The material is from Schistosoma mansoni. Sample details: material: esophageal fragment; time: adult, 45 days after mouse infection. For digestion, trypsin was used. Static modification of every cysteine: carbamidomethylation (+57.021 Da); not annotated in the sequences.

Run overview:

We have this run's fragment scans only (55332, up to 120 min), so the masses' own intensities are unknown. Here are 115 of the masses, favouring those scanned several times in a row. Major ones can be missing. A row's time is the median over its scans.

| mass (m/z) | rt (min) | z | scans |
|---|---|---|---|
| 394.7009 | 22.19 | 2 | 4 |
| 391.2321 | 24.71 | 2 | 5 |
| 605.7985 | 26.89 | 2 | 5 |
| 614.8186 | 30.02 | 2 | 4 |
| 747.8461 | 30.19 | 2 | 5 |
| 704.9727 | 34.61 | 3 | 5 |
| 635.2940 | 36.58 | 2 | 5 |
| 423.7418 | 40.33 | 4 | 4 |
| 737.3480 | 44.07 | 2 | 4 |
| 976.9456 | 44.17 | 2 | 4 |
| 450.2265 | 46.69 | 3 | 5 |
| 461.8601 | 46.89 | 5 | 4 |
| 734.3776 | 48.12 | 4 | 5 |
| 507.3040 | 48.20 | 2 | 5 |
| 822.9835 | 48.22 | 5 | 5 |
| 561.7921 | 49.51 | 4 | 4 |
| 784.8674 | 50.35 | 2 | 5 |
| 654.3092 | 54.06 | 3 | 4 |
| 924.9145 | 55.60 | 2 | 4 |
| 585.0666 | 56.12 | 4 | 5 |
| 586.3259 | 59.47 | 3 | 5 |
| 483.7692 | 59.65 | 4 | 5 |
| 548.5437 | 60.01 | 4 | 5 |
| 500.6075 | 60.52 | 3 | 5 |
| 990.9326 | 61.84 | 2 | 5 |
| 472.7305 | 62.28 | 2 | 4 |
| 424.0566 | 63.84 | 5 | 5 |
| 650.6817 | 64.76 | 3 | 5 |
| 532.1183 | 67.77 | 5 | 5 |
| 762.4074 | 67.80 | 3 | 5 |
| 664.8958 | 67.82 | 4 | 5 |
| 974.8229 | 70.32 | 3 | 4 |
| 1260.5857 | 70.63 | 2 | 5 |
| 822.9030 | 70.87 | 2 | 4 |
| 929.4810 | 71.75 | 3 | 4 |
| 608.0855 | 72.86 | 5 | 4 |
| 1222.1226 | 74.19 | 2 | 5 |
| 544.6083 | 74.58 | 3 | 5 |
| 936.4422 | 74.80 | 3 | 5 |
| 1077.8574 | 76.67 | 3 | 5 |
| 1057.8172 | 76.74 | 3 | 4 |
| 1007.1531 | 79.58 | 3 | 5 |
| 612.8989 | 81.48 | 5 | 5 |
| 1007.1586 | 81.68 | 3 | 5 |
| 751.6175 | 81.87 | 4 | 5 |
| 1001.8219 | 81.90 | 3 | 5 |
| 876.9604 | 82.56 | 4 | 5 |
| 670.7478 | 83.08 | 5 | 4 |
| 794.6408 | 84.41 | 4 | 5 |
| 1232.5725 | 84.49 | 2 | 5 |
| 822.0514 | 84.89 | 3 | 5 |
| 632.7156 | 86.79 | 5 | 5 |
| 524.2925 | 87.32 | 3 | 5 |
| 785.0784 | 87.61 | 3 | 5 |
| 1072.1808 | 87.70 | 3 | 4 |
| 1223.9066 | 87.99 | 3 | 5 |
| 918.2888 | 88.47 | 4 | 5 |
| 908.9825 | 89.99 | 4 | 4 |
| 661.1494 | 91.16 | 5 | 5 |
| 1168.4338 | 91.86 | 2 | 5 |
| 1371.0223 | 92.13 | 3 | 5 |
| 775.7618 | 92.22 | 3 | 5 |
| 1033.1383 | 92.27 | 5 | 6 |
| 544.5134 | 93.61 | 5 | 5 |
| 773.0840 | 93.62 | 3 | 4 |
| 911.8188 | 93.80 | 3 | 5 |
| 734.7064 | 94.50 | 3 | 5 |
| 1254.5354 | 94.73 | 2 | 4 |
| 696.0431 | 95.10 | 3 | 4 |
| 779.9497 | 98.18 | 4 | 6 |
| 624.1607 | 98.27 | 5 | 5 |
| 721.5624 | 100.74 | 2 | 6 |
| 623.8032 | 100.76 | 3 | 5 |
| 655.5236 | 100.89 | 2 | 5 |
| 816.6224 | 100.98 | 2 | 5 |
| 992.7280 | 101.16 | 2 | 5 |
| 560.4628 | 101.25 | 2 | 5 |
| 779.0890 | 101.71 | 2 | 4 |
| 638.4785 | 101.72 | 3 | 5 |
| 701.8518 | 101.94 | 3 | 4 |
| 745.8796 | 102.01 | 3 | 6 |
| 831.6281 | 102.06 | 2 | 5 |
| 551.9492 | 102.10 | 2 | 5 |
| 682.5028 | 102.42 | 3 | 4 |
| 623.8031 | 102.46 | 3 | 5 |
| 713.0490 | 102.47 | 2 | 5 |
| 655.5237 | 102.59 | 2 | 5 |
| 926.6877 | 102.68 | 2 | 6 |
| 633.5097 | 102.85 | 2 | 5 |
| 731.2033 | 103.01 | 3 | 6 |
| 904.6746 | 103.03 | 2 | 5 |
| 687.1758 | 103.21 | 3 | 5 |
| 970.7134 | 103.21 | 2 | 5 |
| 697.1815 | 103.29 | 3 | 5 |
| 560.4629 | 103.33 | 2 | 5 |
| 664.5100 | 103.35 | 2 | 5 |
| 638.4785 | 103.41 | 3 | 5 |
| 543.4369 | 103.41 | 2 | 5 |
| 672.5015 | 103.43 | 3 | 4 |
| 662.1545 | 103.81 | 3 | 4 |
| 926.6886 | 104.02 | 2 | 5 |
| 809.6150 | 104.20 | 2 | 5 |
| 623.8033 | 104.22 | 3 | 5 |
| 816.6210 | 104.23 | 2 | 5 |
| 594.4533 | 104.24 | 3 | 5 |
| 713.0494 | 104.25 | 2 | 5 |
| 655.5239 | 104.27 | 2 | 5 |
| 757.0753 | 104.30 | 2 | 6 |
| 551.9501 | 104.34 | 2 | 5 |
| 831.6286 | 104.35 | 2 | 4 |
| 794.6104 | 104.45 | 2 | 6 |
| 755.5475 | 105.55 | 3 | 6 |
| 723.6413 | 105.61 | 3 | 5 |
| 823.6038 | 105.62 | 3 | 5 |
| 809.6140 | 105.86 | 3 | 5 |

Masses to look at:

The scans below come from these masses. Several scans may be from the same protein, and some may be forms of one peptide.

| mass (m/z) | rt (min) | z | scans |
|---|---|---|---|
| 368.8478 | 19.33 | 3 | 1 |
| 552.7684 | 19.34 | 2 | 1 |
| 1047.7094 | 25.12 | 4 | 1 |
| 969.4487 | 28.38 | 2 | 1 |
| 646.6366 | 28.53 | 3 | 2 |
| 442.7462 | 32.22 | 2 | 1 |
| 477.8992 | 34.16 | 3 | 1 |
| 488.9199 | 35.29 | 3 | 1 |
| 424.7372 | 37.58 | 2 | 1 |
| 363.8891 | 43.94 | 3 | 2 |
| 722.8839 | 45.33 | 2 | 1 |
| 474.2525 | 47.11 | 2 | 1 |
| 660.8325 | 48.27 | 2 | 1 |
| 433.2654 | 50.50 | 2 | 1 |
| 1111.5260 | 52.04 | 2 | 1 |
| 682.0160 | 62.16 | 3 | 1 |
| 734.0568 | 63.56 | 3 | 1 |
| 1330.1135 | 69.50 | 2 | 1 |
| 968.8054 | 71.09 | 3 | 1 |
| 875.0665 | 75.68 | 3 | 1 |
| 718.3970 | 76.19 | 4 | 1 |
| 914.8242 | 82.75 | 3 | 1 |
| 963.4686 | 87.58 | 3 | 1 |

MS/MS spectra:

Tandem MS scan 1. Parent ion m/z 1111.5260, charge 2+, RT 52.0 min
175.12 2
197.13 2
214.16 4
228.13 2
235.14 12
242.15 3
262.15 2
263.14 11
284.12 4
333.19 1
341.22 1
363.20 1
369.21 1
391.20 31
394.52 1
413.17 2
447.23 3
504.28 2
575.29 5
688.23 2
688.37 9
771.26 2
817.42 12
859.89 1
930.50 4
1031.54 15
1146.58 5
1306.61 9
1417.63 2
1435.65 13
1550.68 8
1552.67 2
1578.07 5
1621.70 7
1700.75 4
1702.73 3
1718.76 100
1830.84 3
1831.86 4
Shortlist:
1. YVQLPADECDTIELQNASR (confidence 99%)
From: U6 snRNA-associated Sm-like protein LSm2 (A0A5K4F766)
Identified fragments: 175.12 y1; 262.15 y2; 333.19 y3; 447.23 y4; 575.29 y5; 688.37 y6; 817.42 y7; 930.50 y8; 1031.54 y9; 1146.58 y10; 1306.61 y11; 1435.65 y12; 1550.68 y13; 1621.70 y14; 1718.76 y15; 859.89 y15(2+); 1831.86 y16; 263.14 b2; 391.20 b3; 504.28 b4; 1417.63 y12-H2O; 1700.75 y15-H2O; 235.14 a2; 363.20 a3; 214.16 int(QL-CO); 228.13 int(VQ); 242.15 int(QL); 284.12 int(PAD); 341.22 int(VQL); 413.17 int(PADE); 688.23 int(PADECD)

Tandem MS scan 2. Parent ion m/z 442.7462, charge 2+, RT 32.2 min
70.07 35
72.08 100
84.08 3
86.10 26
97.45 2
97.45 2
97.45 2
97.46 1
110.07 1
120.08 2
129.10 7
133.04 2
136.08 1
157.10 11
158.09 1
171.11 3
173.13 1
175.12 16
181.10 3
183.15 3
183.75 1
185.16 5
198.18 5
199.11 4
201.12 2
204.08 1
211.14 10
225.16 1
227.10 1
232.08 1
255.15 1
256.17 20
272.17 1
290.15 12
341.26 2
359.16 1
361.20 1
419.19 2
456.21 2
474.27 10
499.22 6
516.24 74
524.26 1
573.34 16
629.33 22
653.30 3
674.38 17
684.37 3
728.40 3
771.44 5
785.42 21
Shortlist:
1. VGVLPEDR (confidence 99%)
From: Small ribosomal subunit protein uS4 (G4VTQ8)
Identified fragments: 175.12 y1; 290.15 y2; 419.19 y3; 516.24 y4; 629.33 y5; 728.40 y6; 785.42 y7; 157.10 b2; 256.17 b3; 158.09 y1-NH3; 499.22 y4-NH3; 129.10 a2; 199.11 int(PE-CO); 227.10 int(PE); 70.07 immonium P; 72.08 immonium V; 86.10 immonium L/I
Probably mixed in: LPTVTTPR [z=2] - 211.14 b2; 272.17 y2; 474.27 y4; 573.34 y5; 674.38 y6; 771.44 y7

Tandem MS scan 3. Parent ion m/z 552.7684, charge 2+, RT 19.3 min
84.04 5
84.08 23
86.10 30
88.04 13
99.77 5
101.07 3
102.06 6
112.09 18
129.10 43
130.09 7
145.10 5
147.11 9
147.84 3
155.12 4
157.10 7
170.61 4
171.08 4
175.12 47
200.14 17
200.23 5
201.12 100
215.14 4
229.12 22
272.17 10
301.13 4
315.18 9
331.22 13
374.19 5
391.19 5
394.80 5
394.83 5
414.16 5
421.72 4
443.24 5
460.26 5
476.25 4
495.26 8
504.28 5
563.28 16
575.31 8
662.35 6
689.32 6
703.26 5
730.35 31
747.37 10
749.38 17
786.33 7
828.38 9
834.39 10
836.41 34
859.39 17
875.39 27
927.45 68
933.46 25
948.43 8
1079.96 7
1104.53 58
Shortlist:
1. DIESAEERR (confidence 98%)
From: 26S proteasome regulatory subunit RPN3 (G4LV41)
Identified fragments: 175.12 y1; 331.22 y2; 460.26 y3; 747.37 y6; 374.19 y6(2+); 495.26 y8(2+); 229.12 b2; 443.24 y3-NH3; 730.35 y6-NH3; 859.39 y7-NH3; 88.04 a1; 201.12 a2; 1104.53 prec; 84.04 immonium E-H2O; 86.10 immonium L/I; 102.06 immonium E; 112.09 immonium R-NH3

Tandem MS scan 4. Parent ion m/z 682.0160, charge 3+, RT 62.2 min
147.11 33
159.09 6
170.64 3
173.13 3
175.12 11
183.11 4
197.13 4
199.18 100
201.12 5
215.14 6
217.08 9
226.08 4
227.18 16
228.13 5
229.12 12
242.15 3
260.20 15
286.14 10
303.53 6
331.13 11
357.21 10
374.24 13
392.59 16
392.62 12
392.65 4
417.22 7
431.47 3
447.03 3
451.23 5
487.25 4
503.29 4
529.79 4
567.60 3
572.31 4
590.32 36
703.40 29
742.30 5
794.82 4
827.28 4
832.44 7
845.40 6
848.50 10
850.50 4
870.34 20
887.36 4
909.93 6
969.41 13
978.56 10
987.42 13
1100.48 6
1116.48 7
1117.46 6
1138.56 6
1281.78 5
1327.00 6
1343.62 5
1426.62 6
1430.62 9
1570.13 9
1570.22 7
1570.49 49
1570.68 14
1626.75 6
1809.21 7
Shortlist:
1. LLQN(+0.98)GDRWEVEISENLK (confidence 90%)
From: Putative nadh-ubiquinone oxidoreductase 1, chain (G4VRD9)
Identified fragments: 147.11 y1; 260.20 y2; 374.24 y3; 503.29 y4; 590.32 y5; 703.40 y6; 832.44 y7; 845.40 y14(2+); 227.18 b2; 357.21 y3-NH3; 572.31 y5-H2O; 199.18 a2; 173.13 int(IS-CO); 183.11 int(IS-H2O); 201.12 int(IS); 217.08 int(SE); 228.13 int(NL); 229.12 int(EV); 242.15 int(LQ); 331.13 int(SEN); 159.09 immonium W

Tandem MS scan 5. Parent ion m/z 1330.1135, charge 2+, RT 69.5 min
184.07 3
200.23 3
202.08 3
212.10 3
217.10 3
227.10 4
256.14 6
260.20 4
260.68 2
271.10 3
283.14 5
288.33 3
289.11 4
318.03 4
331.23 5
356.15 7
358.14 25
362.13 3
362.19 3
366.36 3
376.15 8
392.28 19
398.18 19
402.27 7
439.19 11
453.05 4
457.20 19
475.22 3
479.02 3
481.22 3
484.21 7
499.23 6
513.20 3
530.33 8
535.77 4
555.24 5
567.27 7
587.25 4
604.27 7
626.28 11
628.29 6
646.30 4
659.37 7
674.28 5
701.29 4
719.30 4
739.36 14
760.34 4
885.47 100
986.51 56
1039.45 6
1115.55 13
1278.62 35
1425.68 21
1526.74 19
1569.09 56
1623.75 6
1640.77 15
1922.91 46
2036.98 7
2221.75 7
Shortlist:
1. SSNSVFNPWNTFYETPEEQAAIK (confidence 90%)
From: NADH dehydrogenase [ubiquinone] 1 beta subcomplex subunit 4 (G4VPS8)
Identified fragments: 260.20 y2; 331.23 y3; 402.27 y4; 530.33 y5; 659.37 y6; 885.47 y8; 986.51 y9; 1115.55 y10; 1278.62 y11; 1425.68 y12; 1526.74 y13; 1640.77 y14; 289.11 b3; 376.15 b4; 475.22 b5; 1623.75 y14-NH3; 271.10 b3-H2O; 358.14 b4-H2O; 457.20 b5-H2O; 604.27 b6-H2O; 719.30 b7-NH3; 184.07 int(SN-H2O); 202.08 int(SN); 212.10 int(NP); 227.10 int(PE); 356.15 int(PEE); 398.18 int(NPW); 484.21 int(PEEQ); 499.23 int(PWNT); 555.24 int(PEEQA); 626.28 int(PEEQAA); 646.30 int(PWNTF)

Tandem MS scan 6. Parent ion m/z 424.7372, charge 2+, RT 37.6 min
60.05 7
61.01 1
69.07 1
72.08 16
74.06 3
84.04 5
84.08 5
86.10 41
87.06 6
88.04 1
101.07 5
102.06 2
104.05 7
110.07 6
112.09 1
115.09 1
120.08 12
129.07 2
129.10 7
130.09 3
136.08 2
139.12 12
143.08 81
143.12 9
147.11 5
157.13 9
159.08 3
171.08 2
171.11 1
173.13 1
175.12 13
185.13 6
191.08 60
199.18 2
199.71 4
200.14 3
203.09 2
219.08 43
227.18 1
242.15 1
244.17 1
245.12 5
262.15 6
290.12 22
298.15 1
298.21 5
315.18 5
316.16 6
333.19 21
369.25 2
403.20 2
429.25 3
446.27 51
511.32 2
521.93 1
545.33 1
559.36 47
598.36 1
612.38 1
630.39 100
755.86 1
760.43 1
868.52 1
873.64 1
Shortlist:
1. SMALLASR (confidence 99%)
From: 26S proteasome regulatory subunit RPN3 (G4LV41)
Identified fragments: 175.12 y1; 262.15 y2; 333.19 y3; 446.27 y4; 559.36 y5; 630.39 y6; 219.08 b2; 290.12 b3; 403.20 b4; 245.12 y2-NH3; 315.18 y3-H2O; 316.16 y3-NH3; 429.25 y4-NH3; 612.38 y6-H2O; 60.05 a1; 191.08 a2; 157.13 int(AL-CO); 159.08 int(AS); 185.13 int(AL); 199.18 int(LL-CO); 203.09 int(MA); 227.18 int(LL); 298.21 int(ALL); 369.25 int(ALLA); 86.10 immonium L/I; 104.05 immonium M; 112.09 immonium R-NH3

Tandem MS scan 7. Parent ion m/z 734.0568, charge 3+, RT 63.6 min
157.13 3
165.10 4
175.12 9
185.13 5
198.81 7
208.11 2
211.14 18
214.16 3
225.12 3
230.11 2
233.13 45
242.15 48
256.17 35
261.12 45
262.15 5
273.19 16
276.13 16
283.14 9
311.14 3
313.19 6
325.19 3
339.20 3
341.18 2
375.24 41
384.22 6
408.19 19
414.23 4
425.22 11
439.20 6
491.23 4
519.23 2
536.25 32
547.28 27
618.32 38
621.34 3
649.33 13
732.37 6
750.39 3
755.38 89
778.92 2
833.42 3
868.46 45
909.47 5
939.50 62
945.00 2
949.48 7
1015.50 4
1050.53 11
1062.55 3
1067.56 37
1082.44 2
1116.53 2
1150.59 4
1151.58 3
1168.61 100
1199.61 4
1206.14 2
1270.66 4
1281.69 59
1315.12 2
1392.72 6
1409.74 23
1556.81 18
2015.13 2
Shortlist:
1. AALQPYFQLTQAIHAGDLSR (confidence 99%)
From: 26S proteasome regulatory subunit RPN3 (G4LV41)
Identified fragments: 175.12 y1; 262.15 y2; 375.24 y3; 547.28 y5; 618.32 y6; 755.38 y7; 868.46 y8; 939.50 y9; 1067.56 y10; 1168.61 y11; 1281.69 y12; 1409.74 y13; 1556.81 y14; 778.92 y14(2+); 256.17 b3; 384.22 b4; 1050.53 y10-NH3; 1150.59 y11-H2O; 1151.58 y11-NH3; 1392.72 y13-NH3; 157.13 int(AL-CO); 185.13 int(AL); 214.16 int(LQ-CO); 230.11 int(TQ); 233.13 int(PY-CO); 242.15 int(LQ); 261.12 int(PY); 276.13 int(FQ); 283.14 int(YF-CO); 311.14 int(YF); 313.19 int(ALQ); 339.20 int(LQP); 408.19 int(PYF); 414.23 int(LTQA); 439.20 int(YFQ); 536.25 int(QPYF); 649.33 int(PYFQL)

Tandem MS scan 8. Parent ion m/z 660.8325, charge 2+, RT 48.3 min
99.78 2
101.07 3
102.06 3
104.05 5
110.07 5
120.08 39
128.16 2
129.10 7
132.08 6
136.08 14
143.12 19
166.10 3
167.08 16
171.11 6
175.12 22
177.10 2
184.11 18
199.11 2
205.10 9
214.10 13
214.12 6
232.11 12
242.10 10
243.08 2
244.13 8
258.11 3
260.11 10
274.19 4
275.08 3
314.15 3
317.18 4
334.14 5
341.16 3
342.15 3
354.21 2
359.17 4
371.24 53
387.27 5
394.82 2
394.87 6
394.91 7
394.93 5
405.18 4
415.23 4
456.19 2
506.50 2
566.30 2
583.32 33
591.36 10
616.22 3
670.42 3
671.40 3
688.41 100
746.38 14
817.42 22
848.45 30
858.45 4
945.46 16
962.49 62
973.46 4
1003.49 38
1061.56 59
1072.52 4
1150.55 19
Shortlist:
1. QMVNCPGFLVR (confidence 99%)
From: Small ribosomal subunit protein uS4 (G4VTQ8)
Identified fragments: 175.12 y1; 274.19 y2; 387.27 y3; 591.36 y5; 688.41 y6; 848.45 y7; 962.49 y8; 1061.56 y9; 260.11 b2; 359.17 b3; 945.46 y8-NH3; 242.10 b2-H2O; 243.08 b2-NH3; 341.16 b3-H2O; 342.15 b3-NH3; 456.19 b4-NH3; 616.22 b5-NH3; 101.07 a1; 232.11 a2; 177.10 int(GF-CO); 205.10 int(GF); 214.12 int(VN); 275.08 int(NC); 415.23 int(PGFL); 104.05 immonium M; 120.08 immonium F

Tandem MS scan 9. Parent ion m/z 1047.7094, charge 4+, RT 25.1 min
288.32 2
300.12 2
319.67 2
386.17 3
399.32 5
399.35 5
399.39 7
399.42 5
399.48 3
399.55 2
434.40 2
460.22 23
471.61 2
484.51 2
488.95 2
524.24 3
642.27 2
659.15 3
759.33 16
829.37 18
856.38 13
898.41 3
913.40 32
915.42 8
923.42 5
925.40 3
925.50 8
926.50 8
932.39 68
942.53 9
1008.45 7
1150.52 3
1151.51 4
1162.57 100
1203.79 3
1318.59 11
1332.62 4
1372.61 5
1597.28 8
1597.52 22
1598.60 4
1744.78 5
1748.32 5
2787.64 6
Shortlist: no reliable match

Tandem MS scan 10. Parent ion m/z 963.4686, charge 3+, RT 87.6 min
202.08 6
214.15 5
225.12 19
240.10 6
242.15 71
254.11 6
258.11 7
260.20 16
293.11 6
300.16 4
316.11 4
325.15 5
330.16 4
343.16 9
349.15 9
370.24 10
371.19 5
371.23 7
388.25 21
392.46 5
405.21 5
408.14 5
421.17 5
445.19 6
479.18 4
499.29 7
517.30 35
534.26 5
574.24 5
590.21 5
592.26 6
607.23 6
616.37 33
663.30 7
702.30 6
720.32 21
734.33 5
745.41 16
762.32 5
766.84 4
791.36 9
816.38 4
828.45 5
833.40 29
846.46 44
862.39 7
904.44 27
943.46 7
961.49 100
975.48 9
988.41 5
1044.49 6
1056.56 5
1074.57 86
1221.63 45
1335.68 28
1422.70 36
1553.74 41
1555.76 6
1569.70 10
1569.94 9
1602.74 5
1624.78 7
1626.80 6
Shortlist:
1. IQYEDALAASTTAMSNFLDTEVEQIK (confidence 99%)
From: Sh3-containing grb2-like protein 1 (Endophilin II) (A0A3Q0KKB5)
Identified fragments: 260.20 y2; 388.25 y3; 517.30 y4; 616.37 y5; 745.41 y6; 846.46 y7; 961.49 y8; 1074.57 y9; 1221.63 y10; 1335.68 y11; 1422.70 y12; 1624.78 y14; 242.15 b2; 405.21 b3; 534.26 b4; 720.32 b6; 833.40 b7; 904.44 b8; 975.48 b9; 370.24 y3-H2O; 371.23 y3-NH3; 499.29 y4-H2O; 828.45 y7-H2O; 943.46 y8-H2O; 1056.56 y9-H2O; 225.12 b2-NH3; 702.30 b6-H2O; 816.38 b7-NH3; 214.15 a2; 202.08 int(SN); 240.10 int(EQ-H2O); 258.11 int(EQ); 293.11 int(YE); 300.16 int(DAL); 316.11 int(EDA); 330.16 int(LDT); 349.15 int(SNF); 371.19 int(EQI); 408.14 int(YED); 421.17 int(QYE); 445.19 int(DTEV); 479.18 int(YEDA)

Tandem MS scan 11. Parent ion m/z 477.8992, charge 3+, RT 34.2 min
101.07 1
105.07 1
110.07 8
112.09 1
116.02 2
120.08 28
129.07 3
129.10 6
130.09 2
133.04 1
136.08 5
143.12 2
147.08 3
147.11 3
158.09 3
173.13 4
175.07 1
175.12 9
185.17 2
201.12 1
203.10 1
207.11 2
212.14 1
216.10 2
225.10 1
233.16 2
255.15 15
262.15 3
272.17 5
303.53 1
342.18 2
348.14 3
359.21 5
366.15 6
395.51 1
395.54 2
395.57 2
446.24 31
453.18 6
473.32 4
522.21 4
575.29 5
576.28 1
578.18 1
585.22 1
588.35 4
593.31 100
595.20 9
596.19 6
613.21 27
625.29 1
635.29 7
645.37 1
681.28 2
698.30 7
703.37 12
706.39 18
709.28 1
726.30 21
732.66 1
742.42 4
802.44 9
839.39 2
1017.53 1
Shortlist:
1. NNHSCIIFSSPR (confidence 99%)
From: Uroporphyrinogen-III synthase (A0A3Q0KIB1)
Identified fragments: 175.12 y1; 272.17 y2; 359.21 y3; 446.24 y4; 593.31 y5; 706.39 y6; 366.15 b3; 453.18 b4; 613.21 b5; 726.30 b6; 839.39 b7; 158.09 y1-NH3; 255.15 y2-NH3; 342.18 y3-NH3; 575.29 y5-H2O; 576.28 y5-NH3; 802.44 y7-NH3; 348.14 b3-H2O; 595.20 b5-H2O; 596.19 b5-NH3; 709.28 b6-NH3; 585.22 a5; 698.30 a6; 147.08 int(SS-CO); 175.07 int(SS); 225.10 int(HS); 110.07 immonium H; 112.09 immonium R-NH3; 120.08 immonium F; 133.04 immonium C(cam)

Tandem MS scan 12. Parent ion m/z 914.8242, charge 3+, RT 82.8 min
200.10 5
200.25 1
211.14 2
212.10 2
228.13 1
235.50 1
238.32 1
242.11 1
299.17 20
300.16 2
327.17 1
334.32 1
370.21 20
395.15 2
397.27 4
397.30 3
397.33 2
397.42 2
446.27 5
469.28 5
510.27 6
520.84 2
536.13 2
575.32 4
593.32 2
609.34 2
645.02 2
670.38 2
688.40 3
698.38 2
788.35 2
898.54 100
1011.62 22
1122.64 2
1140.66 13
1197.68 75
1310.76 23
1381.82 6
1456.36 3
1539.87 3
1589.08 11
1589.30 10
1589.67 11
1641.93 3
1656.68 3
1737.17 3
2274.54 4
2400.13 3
Shortlist:
1. AVQAVSAAFEGATGTALGEIPLIEASIR (confidence 98%)
From: SAP domain-containing protein (G4VME0)
Identified fragments: 446.27 y4; 575.32 y5; 688.40 y6; 898.54 y8; 1011.62 y9; 1140.66 y10; 1197.68 y11; 1310.76 y12; 1381.82 y13; 1539.87 y15; 299.17 b3; 370.21 b4; 469.28 b5; 698.38 b8; 670.38 y6-H2O; 609.34 b7-H2O; 200.10 int(QA); 211.14 int(IP); 228.13 int(VQ); 300.16 int(LGE)

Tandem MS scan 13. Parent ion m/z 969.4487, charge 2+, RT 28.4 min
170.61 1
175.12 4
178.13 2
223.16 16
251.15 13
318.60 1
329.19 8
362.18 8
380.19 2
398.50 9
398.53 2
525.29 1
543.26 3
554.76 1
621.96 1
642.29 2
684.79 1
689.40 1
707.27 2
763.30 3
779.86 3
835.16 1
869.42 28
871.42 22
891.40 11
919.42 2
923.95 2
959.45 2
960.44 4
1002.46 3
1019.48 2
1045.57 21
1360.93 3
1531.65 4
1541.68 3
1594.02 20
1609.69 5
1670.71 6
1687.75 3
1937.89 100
Shortlist:
1. HIEYSTTSPYGCGRPGR (confidence 90%)
From: Small ribosomal subunit protein uS4 (G4VTQ8)
Identified fragments: 175.12 y1; 329.19 y3; 1019.48 y9; 779.86 y14(2+); 1687.75 y15; 251.15 b2; 380.19 b3; 543.26 b4; 919.42 b8; 1609.69 b14; 525.29 y5-NH3; 1002.46 y9-NH3; 1541.68 y14-NH3; 1670.71 y15-NH3; 362.18 b3-H2O; 223.16 a2; 960.44 prec-H2O(2+); 1937.89 prec

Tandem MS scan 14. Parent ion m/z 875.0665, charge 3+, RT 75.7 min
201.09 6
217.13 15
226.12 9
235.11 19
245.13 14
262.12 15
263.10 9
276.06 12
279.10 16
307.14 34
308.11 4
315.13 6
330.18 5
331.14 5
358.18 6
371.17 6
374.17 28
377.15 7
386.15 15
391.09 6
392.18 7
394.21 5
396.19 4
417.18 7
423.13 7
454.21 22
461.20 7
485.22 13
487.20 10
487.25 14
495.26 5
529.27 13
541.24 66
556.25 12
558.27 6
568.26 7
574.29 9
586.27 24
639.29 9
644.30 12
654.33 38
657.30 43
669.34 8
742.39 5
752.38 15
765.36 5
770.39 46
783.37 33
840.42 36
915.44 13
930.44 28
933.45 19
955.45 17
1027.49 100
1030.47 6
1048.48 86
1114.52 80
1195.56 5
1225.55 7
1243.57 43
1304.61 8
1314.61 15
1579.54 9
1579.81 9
Shortlist:
1. TPQCVALYDFNAESPFELSFCK (confidence 99%)
From: Sh3-containing grb2-like protein 1 (Endophilin II) (A0A3Q0KKB5)
Identified fragments: 307.14 y2; 454.21 y3; 541.24 y4; 654.33 y5; 783.37 y6; 930.44 y7; 1027.49 y8; 1114.52 y9; 1243.57 y10; 1314.61 y11; 487.20 b4; 586.27 b5; 657.30 b6; 770.39 b7; 933.45 b8; 1048.48 b9; 1195.56 b10; 262.12 y4-H2O(2+); 765.36 y6-H2O; 1225.55 y10-H2O; 568.26 b5-H2O; 639.29 b6-H2O; 752.38 b7-H2O; 915.44 b8-H2O; 1030.47 b9-H2O; 558.27 a5; 742.39 a7; 201.09 int(AE); 217.13 int(PF-CO); 226.12 int(PQ); 235.11 int(SF); 245.13 int(PF); 263.10 int(DF); 279.10 int(YD); 308.11 int(FC); 315.13 int(NAE); 331.14 int(CVA); 374.17 int(PFE); 377.15 int(DFN); 386.15 int(PQC); 392.18 int(LYD); 461.20 int(ESPF); 485.22 int(PQCV); 487.25 int(PFEL); 556.25 int(PQCVA); 574.29 int(PFELS); 669.34 int(PQCVAL)

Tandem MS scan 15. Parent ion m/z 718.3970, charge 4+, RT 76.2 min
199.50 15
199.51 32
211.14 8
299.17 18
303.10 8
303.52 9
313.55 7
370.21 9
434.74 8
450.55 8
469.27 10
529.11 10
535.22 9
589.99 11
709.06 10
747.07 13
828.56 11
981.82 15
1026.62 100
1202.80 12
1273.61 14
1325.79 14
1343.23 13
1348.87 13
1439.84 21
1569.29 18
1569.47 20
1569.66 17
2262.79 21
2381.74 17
Compared with scan 12, the neutral mass is about 128.11 Da heavier. Recurring here: scan 12's b3, b4 and b5. Moved by the same mass: scan 12's y8 to 1026.62 (y9 here), y11 to 1325.79 (y12 here).
Shortlist:
1. AVQAVSAAFEGATGTALGEIPLIEASIRK (confidence 60%)
From: SAP domain-containing protein (G4VME0), if the peptide is right
Identified fragments: 1026.62 y9; 1325.79 y12; 299.17 b3; 370.21 b4; 469.27 b5

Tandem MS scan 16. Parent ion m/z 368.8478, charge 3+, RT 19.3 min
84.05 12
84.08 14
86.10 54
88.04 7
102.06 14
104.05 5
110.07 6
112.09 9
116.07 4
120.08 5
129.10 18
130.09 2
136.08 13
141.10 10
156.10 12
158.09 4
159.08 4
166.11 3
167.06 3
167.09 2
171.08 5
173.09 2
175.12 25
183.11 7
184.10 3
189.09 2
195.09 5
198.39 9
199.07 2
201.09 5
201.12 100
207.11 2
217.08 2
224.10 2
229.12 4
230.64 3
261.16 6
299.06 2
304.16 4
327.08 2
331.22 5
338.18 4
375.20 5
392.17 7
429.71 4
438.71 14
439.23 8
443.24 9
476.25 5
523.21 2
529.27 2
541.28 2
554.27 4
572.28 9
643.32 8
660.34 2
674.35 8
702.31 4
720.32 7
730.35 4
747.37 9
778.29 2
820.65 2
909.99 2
Same neutral mass as scan 3, at another charge and at about the same time. Recurring here: scan 3's b2, y1, y2 and y6.
Shortlist:
1. DIESAEERR (confidence 99%)
From: 26S proteasome regulatory subunit RPN3 (G4LV41)
Identified fragments: 175.12 y1; 331.22 y2; 166.11 y2(2+); 230.64 y3(2+); 660.34 y5; 747.37 y6; 438.71 y7(2+); 229.12 b2; 158.09 y1-NH3; 443.24 y3-NH3; 572.28 y4-NH3; 643.32 y5-NH3; 730.35 y6-NH3; 429.71 y7-H2O(2+); 88.04 a1; 201.12 a2; 159.08 int(SA); 173.09 int(AE-CO); 189.09 int(ES-CO); 199.07 int(ES-H2O); 201.09 int(AE); 217.08 int(ES); 84.05 immonium E-H2O; 86.10 immonium L/I; 102.06 immonium E; 112.09 immonium R-NH3

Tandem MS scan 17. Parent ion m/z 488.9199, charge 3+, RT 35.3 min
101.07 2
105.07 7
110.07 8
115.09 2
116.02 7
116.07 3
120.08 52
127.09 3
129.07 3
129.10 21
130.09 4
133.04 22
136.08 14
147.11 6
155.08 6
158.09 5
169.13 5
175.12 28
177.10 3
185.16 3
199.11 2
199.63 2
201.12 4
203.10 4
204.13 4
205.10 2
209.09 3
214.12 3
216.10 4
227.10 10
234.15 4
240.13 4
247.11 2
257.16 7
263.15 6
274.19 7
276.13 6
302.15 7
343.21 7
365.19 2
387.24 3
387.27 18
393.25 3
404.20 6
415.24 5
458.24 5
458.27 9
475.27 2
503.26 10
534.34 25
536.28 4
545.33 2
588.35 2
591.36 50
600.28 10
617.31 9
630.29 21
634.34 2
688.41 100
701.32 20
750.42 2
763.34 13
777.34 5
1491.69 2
Relative to scan 8, this peptide measures about 144.09 Da heavier. The peaks in common include scan 8's y1, y2, y3, y5 and y6. Moved by the same mass: scan 8's b2 to 404.20 (b3 here), b3 to 503.26 (b4 here).
Shortlist:
1. KQM(+15.99)VNCPGFLVR (confidence 99%)
From: Small ribosomal subunit protein uS4 (G4VTQ8)
Identified fragments: 175.12 y1; 274.19 y2; 387.27 y3; 534.34 y4; 591.36 y5; 688.41 y6; 257.16 b2; 404.20 b3; 503.26 b4; 617.31 b5; 777.34 b6; 158.09 y1-NH3; 240.13 b2-NH3; 600.28 b5-NH3; 475.27 a4; 127.09 int(PG-CO); 155.08 int(PG); 177.10 int(GF-CO); 205.10 int(GF); 214.12 int(VN); 247.11 int(M(+15.99)V); 302.15 int(PGF); 415.24 int(PGFL); 101.07 immonium Q; 120.08 immonium F; 133.04 immonium C(cam)

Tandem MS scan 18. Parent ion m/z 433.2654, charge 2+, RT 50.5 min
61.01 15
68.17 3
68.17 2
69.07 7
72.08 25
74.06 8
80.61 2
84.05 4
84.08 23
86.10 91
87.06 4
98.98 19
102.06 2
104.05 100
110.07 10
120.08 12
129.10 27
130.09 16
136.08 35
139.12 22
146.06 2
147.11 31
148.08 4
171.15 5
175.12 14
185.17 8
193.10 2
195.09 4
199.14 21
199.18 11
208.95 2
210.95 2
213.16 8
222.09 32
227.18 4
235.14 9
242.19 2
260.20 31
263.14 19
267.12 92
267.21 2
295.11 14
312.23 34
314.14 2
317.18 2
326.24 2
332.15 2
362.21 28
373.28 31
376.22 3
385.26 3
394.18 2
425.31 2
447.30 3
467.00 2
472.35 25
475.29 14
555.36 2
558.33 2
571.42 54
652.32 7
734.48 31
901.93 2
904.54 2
Shortlist:
1. MYVVLLK (confidence 99%)
From: Uroporphyrinogen-III synthase (A0A3Q0KIB1)
Identified fragments: 147.11 y1; 260.20 y2; 373.28 y3; 472.35 y4; 571.42 y5; 734.48 y6; 295.11 b2; 394.18 b3; 129.10 y1-H2O; 130.09 y1-NH3; 242.19 y2-H2O; 267.12 a2; 171.15 int(VV-CO); 185.17 int(VL-CO); 199.14 int(VV); 199.18 int(LL-CO); 213.16 int(VL); 227.18 int(LL); 235.14 int(YV-CO); 263.14 int(YV); 312.23 int(VVL); 326.24 int(VLL); 362.21 int(YVV); 425.31 int(VVLL); 475.29 int(YVVL); 72.08 immonium V; 84.08 immonium K-NH3; 86.10 immonium L/I; 104.05 immonium M; 136.08 immonium Y

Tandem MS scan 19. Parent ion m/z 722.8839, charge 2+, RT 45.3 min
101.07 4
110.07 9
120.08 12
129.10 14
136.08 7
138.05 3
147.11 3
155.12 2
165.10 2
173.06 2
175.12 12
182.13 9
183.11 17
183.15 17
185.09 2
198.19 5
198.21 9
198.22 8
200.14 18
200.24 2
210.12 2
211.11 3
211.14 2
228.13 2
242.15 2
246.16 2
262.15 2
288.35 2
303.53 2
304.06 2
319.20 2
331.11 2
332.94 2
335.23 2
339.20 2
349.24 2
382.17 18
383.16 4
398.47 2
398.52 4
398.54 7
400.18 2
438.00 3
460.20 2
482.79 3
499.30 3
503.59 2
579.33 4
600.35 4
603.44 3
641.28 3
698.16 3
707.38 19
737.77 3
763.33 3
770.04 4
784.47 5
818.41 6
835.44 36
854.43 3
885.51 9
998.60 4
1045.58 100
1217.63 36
Shortlist:
1. ACSQLTAITPGIGR (confidence 90%)
From: non-specific serine/threonine protein kinase (A0A5K4EKR4)
Identified fragments: 175.12 y1; 499.30 y5; 600.35 y6; 784.47 y8; 885.51 y9; 998.60 y10; 101.07 immonium Q

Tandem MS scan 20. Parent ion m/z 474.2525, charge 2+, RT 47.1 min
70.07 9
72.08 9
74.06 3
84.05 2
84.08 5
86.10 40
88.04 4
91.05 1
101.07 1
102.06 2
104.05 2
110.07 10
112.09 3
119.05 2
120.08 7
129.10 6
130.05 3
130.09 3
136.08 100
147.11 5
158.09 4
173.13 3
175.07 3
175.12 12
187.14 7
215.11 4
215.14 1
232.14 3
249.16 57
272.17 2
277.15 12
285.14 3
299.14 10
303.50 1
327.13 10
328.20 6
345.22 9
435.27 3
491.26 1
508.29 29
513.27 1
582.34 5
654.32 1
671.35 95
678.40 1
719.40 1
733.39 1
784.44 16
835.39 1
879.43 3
Shortlist:
1. YLYYLGR (confidence 99%)
From: 26S proteasome regulatory subunit RPN3 (G4LV41)
Identified fragments: 175.12 y1; 232.14 y2; 345.22 y3; 508.29 y4; 671.35 y5; 784.44 y6; 277.15 b2; 158.09 y1-NH3; 215.11 y2-NH3; 328.20 y3-NH3; 491.26 y4-NH3; 654.32 y5-NH3; 249.16 a2; 299.14 int(YY-CO); 327.13 int(YY); 86.10 immonium L/I; 112.09 immonium R-NH3; 136.08 immonium Y

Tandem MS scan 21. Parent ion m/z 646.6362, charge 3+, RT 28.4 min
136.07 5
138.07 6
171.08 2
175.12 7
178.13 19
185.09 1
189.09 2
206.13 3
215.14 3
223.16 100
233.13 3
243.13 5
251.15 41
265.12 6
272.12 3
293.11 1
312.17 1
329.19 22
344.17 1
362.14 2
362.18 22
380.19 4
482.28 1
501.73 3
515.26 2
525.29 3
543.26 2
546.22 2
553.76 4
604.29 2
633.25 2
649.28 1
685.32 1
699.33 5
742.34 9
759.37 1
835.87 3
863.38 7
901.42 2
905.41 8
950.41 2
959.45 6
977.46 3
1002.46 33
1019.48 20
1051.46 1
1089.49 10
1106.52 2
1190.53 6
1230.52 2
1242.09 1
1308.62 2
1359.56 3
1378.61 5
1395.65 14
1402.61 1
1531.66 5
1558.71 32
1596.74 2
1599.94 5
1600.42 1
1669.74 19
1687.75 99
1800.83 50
Same neutral mass as scan 13, at another charge and at about the same time. The peaks in common include scan 13's b2, b3, b4, y1, y3, y9 and y15.
Shortlist:
1. HIEYSTTSPYGCGRPGR (confidence 99%)
From: Small ribosomal subunit protein uS4 (G4VTQ8)
Identified fragments: 175.12 y1; 329.19 y3; 759.37 y7; 1019.48 y9; 1106.52 y10; 553.76 y10(2+); 604.29 y11(2+); 1308.62 y12; 1395.65 y13; 1558.71 y14; 1687.75 y15; 1800.83 y16; 251.15 b2; 380.19 b3; 543.26 b4; 312.17 y3-NH3; 525.29 y5-NH3; 685.32 y6-NH3; 742.34 y7-NH3; 905.41 y8-NH3; 1002.46 y9-NH3; 501.73 y9-NH3(2+); 1089.49 y10-NH3; 1190.53 y11-NH3; 1378.61 y13-NH3; 1669.74 y15-H2O; 835.87 y15-NH3(2+); 362.18 b3-H2O; 223.16 a2; 515.26 a4; 171.08 int(ST-H2O); 185.09 int(SP); 189.09 int(ST); 215.14 int(IE-CO); 243.13 int(IE); 265.12 int(EY-CO); 293.11 int(EY); 136.07 immonium Y

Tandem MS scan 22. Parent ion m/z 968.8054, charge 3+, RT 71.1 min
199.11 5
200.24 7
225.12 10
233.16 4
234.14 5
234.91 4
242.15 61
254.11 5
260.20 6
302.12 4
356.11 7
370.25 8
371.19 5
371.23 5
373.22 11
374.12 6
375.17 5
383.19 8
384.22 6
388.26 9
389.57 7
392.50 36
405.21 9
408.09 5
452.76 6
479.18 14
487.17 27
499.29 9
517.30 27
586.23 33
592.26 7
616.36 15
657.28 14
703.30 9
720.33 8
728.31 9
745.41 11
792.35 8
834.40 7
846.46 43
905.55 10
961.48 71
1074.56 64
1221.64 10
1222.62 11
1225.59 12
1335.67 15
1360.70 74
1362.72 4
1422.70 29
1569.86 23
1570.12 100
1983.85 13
Relative to scan 10, this peptide measures about 16.01 Da heavier. The peaks in common include that scan's y4, y5, y6, y7, y8, y9, y10 and y12.
Shortlist:
1. IQYEDALAASTTAM(+15.99)SNFLDTEVEQIK (confidence 90%)
From: Sh3-containing grb2-like protein 1 (Endophilin II) (A0A3Q0KKB5)
Identified fragments: 260.20 y2; 388.26 y3; 517.30 y4; 616.36 y5; 745.41 y6; 846.46 y7; 961.48 y8; 1074.56 y9; 1221.64 y10; 1422.70 y12; 242.15 b2; 405.21 b3; 720.33 b6; 370.25 y3-H2O; 371.23 y3-NH3; 499.29 y4-H2O; 225.12 b2-NH3; 703.30 b6-NH3; 371.19 int(EQI); 479.18 int(YEDA)

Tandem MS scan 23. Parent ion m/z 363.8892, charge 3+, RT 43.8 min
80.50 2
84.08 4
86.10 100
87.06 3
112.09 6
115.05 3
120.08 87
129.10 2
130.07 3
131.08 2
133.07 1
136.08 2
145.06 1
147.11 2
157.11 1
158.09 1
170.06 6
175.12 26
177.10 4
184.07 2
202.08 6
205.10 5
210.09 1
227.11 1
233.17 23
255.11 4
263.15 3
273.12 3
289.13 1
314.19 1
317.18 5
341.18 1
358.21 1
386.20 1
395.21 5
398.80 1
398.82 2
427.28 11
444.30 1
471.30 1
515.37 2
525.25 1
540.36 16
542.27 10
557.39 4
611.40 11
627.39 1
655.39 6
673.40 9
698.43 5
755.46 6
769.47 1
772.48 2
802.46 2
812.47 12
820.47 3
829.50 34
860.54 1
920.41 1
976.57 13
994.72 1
Shortlist:
1. LFGGSALLRR (confidence 99%)
From: Small ribosomal subunit protein uS4 (G4VTQ8)
Identified fragments: 175.12 y1; 444.30 y3; 557.39 y4; 772.48 y7; 829.50 y8; 976.57 y9; 157.11 y1-H2O; 158.09 y1-NH3; 314.19 y2-NH3; 427.28 y3-NH3; 540.36 y4-NH3; 611.40 y5-NH3; 698.43 y6-NH3; 755.46 y7-NH3; 812.47 y8-NH3; 233.17 a2; 358.21 prec-NH3(3+); 87.06 int(GG-CO); 115.05 int(GG); 145.06 int(GS); 177.10 int(FG-CO); 184.07 int(GGS-H2O); 202.08 int(GGS); 205.10 int(FG); 273.12 int(GGSA); 86.10 immonium L/I; 112.09 immonium R-NH3; 120.08 immonium F

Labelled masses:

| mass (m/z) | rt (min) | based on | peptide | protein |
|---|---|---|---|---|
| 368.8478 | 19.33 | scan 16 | DIESAEERR | 26S proteasome regulatory subunit RPN3 (G4LV41) |
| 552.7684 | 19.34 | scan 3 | DIESAEERR | 26S proteasome regulatory subunit RPN3 (G4LV41) |
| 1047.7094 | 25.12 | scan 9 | not assigned | - |
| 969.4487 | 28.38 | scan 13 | HIEYSTTSPYGCGRPGR | Small ribosomal subunit protein uS4 (G4VTQ8) |
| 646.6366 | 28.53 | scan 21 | HIEYSTTSPYGCGRPGR | Small ribosomal subunit protein uS4 (G4VTQ8) |
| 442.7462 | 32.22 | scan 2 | VGVLPEDR | Small ribosomal subunit protein uS4 (G4VTQ8) |
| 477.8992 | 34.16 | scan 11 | NNHSCIIFSSPR | Uroporphyrinogen-III synthase (A0A3Q0KIB1) |
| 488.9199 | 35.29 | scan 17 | KQM(+15.99)VNCPGFLVR | Small ribosomal subunit protein uS4 (G4VTQ8) |
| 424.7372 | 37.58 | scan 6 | SMALLASR | 26S proteasome regulatory subunit RPN3 (G4LV41) |
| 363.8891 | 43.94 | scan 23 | LFGGSALLRR | Small ribosomal subunit protein uS4 (G4VTQ8) |
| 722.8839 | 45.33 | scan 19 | ACSQLTAITPGIGR | non-specific serine/threonine protein kinase (A0A5K4EKR4) |
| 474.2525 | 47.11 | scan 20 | YLYYLGR | 26S proteasome regulatory subunit RPN3 (G4LV41) |
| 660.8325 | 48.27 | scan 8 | QMVNCPGFLVR | Small ribosomal subunit protein uS4 (G4VTQ8) |
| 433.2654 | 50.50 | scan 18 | MYVVLLK | Uroporphyrinogen-III synthase (A0A3Q0KIB1) |
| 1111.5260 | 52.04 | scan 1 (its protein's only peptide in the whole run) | YVQLPADECDTIELQNASR | U6 snRNA-associated Sm-like protein LSm2 (A0A5K4F766) (rests on one peptide) |
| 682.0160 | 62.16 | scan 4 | LLQN(+0.98)GDRWEVEISENLK | Putative nadh-ubiquinone oxidoreductase 1, chain (G4VRD9) |
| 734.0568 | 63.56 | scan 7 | AALQPYFQLTQAIHAGDLSR | 26S proteasome regulatory subunit RPN3 (G4LV41) |
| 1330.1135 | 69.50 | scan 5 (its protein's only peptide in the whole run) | SSNSVFNPWNTFYETPEEQAAIK | NADH dehydrogenase [ubiquinone] 1 beta subcomplex subunit 4 (G4VPS8) (rests on one peptide) |
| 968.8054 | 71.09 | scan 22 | IQYEDALAASTTAM(+15.99)SNFLDTEVEQIK | Sh3-containing grb2-like protein 1 (Endophilin II) (A0A3Q0KKB5) |
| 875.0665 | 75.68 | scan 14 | TPQCVALYDFNAESPFELSFCK | Sh3-containing grb2-like protein 1 (Endophilin II) (A0A3Q0KKB5) |
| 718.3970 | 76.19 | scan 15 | AVQAVSAAFEGATGTALGEIPLIEASIRK (uncertain) | SAP domain-containing protein (G4VME0), if the peptide is right |
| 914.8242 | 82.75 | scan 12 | AVQAVSAAFEGATGTALGEIPLIEASIR | SAP domain-containing protein (G4VME0) |
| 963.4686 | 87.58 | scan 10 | IQYEDALAASTTAMSNFLDTEVEQIK | Sh3-containing grb2-like protein 1 (Endophilin II) (A0A3Q0KKB5) |

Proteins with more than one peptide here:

- Scans 2, 8, 13, 17, 21 and 23: 5 peptides of Small ribosomal subunit protein uS4 (G4VTQ8). These scans cover residues 70-79, 83-90, 138-149 and 155-171 of its 192 residues.
- Scans 3, 6, 7, 16 and 20: 4 peptides of 26S proteasome regulatory subunit RPN3 (G4LV41). These scans cover residues 64-71, 150-156, 217-236 and 366-374 of its 396 residues.
- Scans 10, 14 and 22: 2 peptides of Sh3-containing grb2-like protein 1 (Endophilin II) (A0A3Q0KKB5). These scans cover residues 191-216 and 294-315 of its 353 residues.
- Scans 11 and 18: 2 peptides of Uroporphyrinogen-III synthase (A0A3Q0KIB1). These scans cover residues 1-7 and 55-66 of its 250 residues.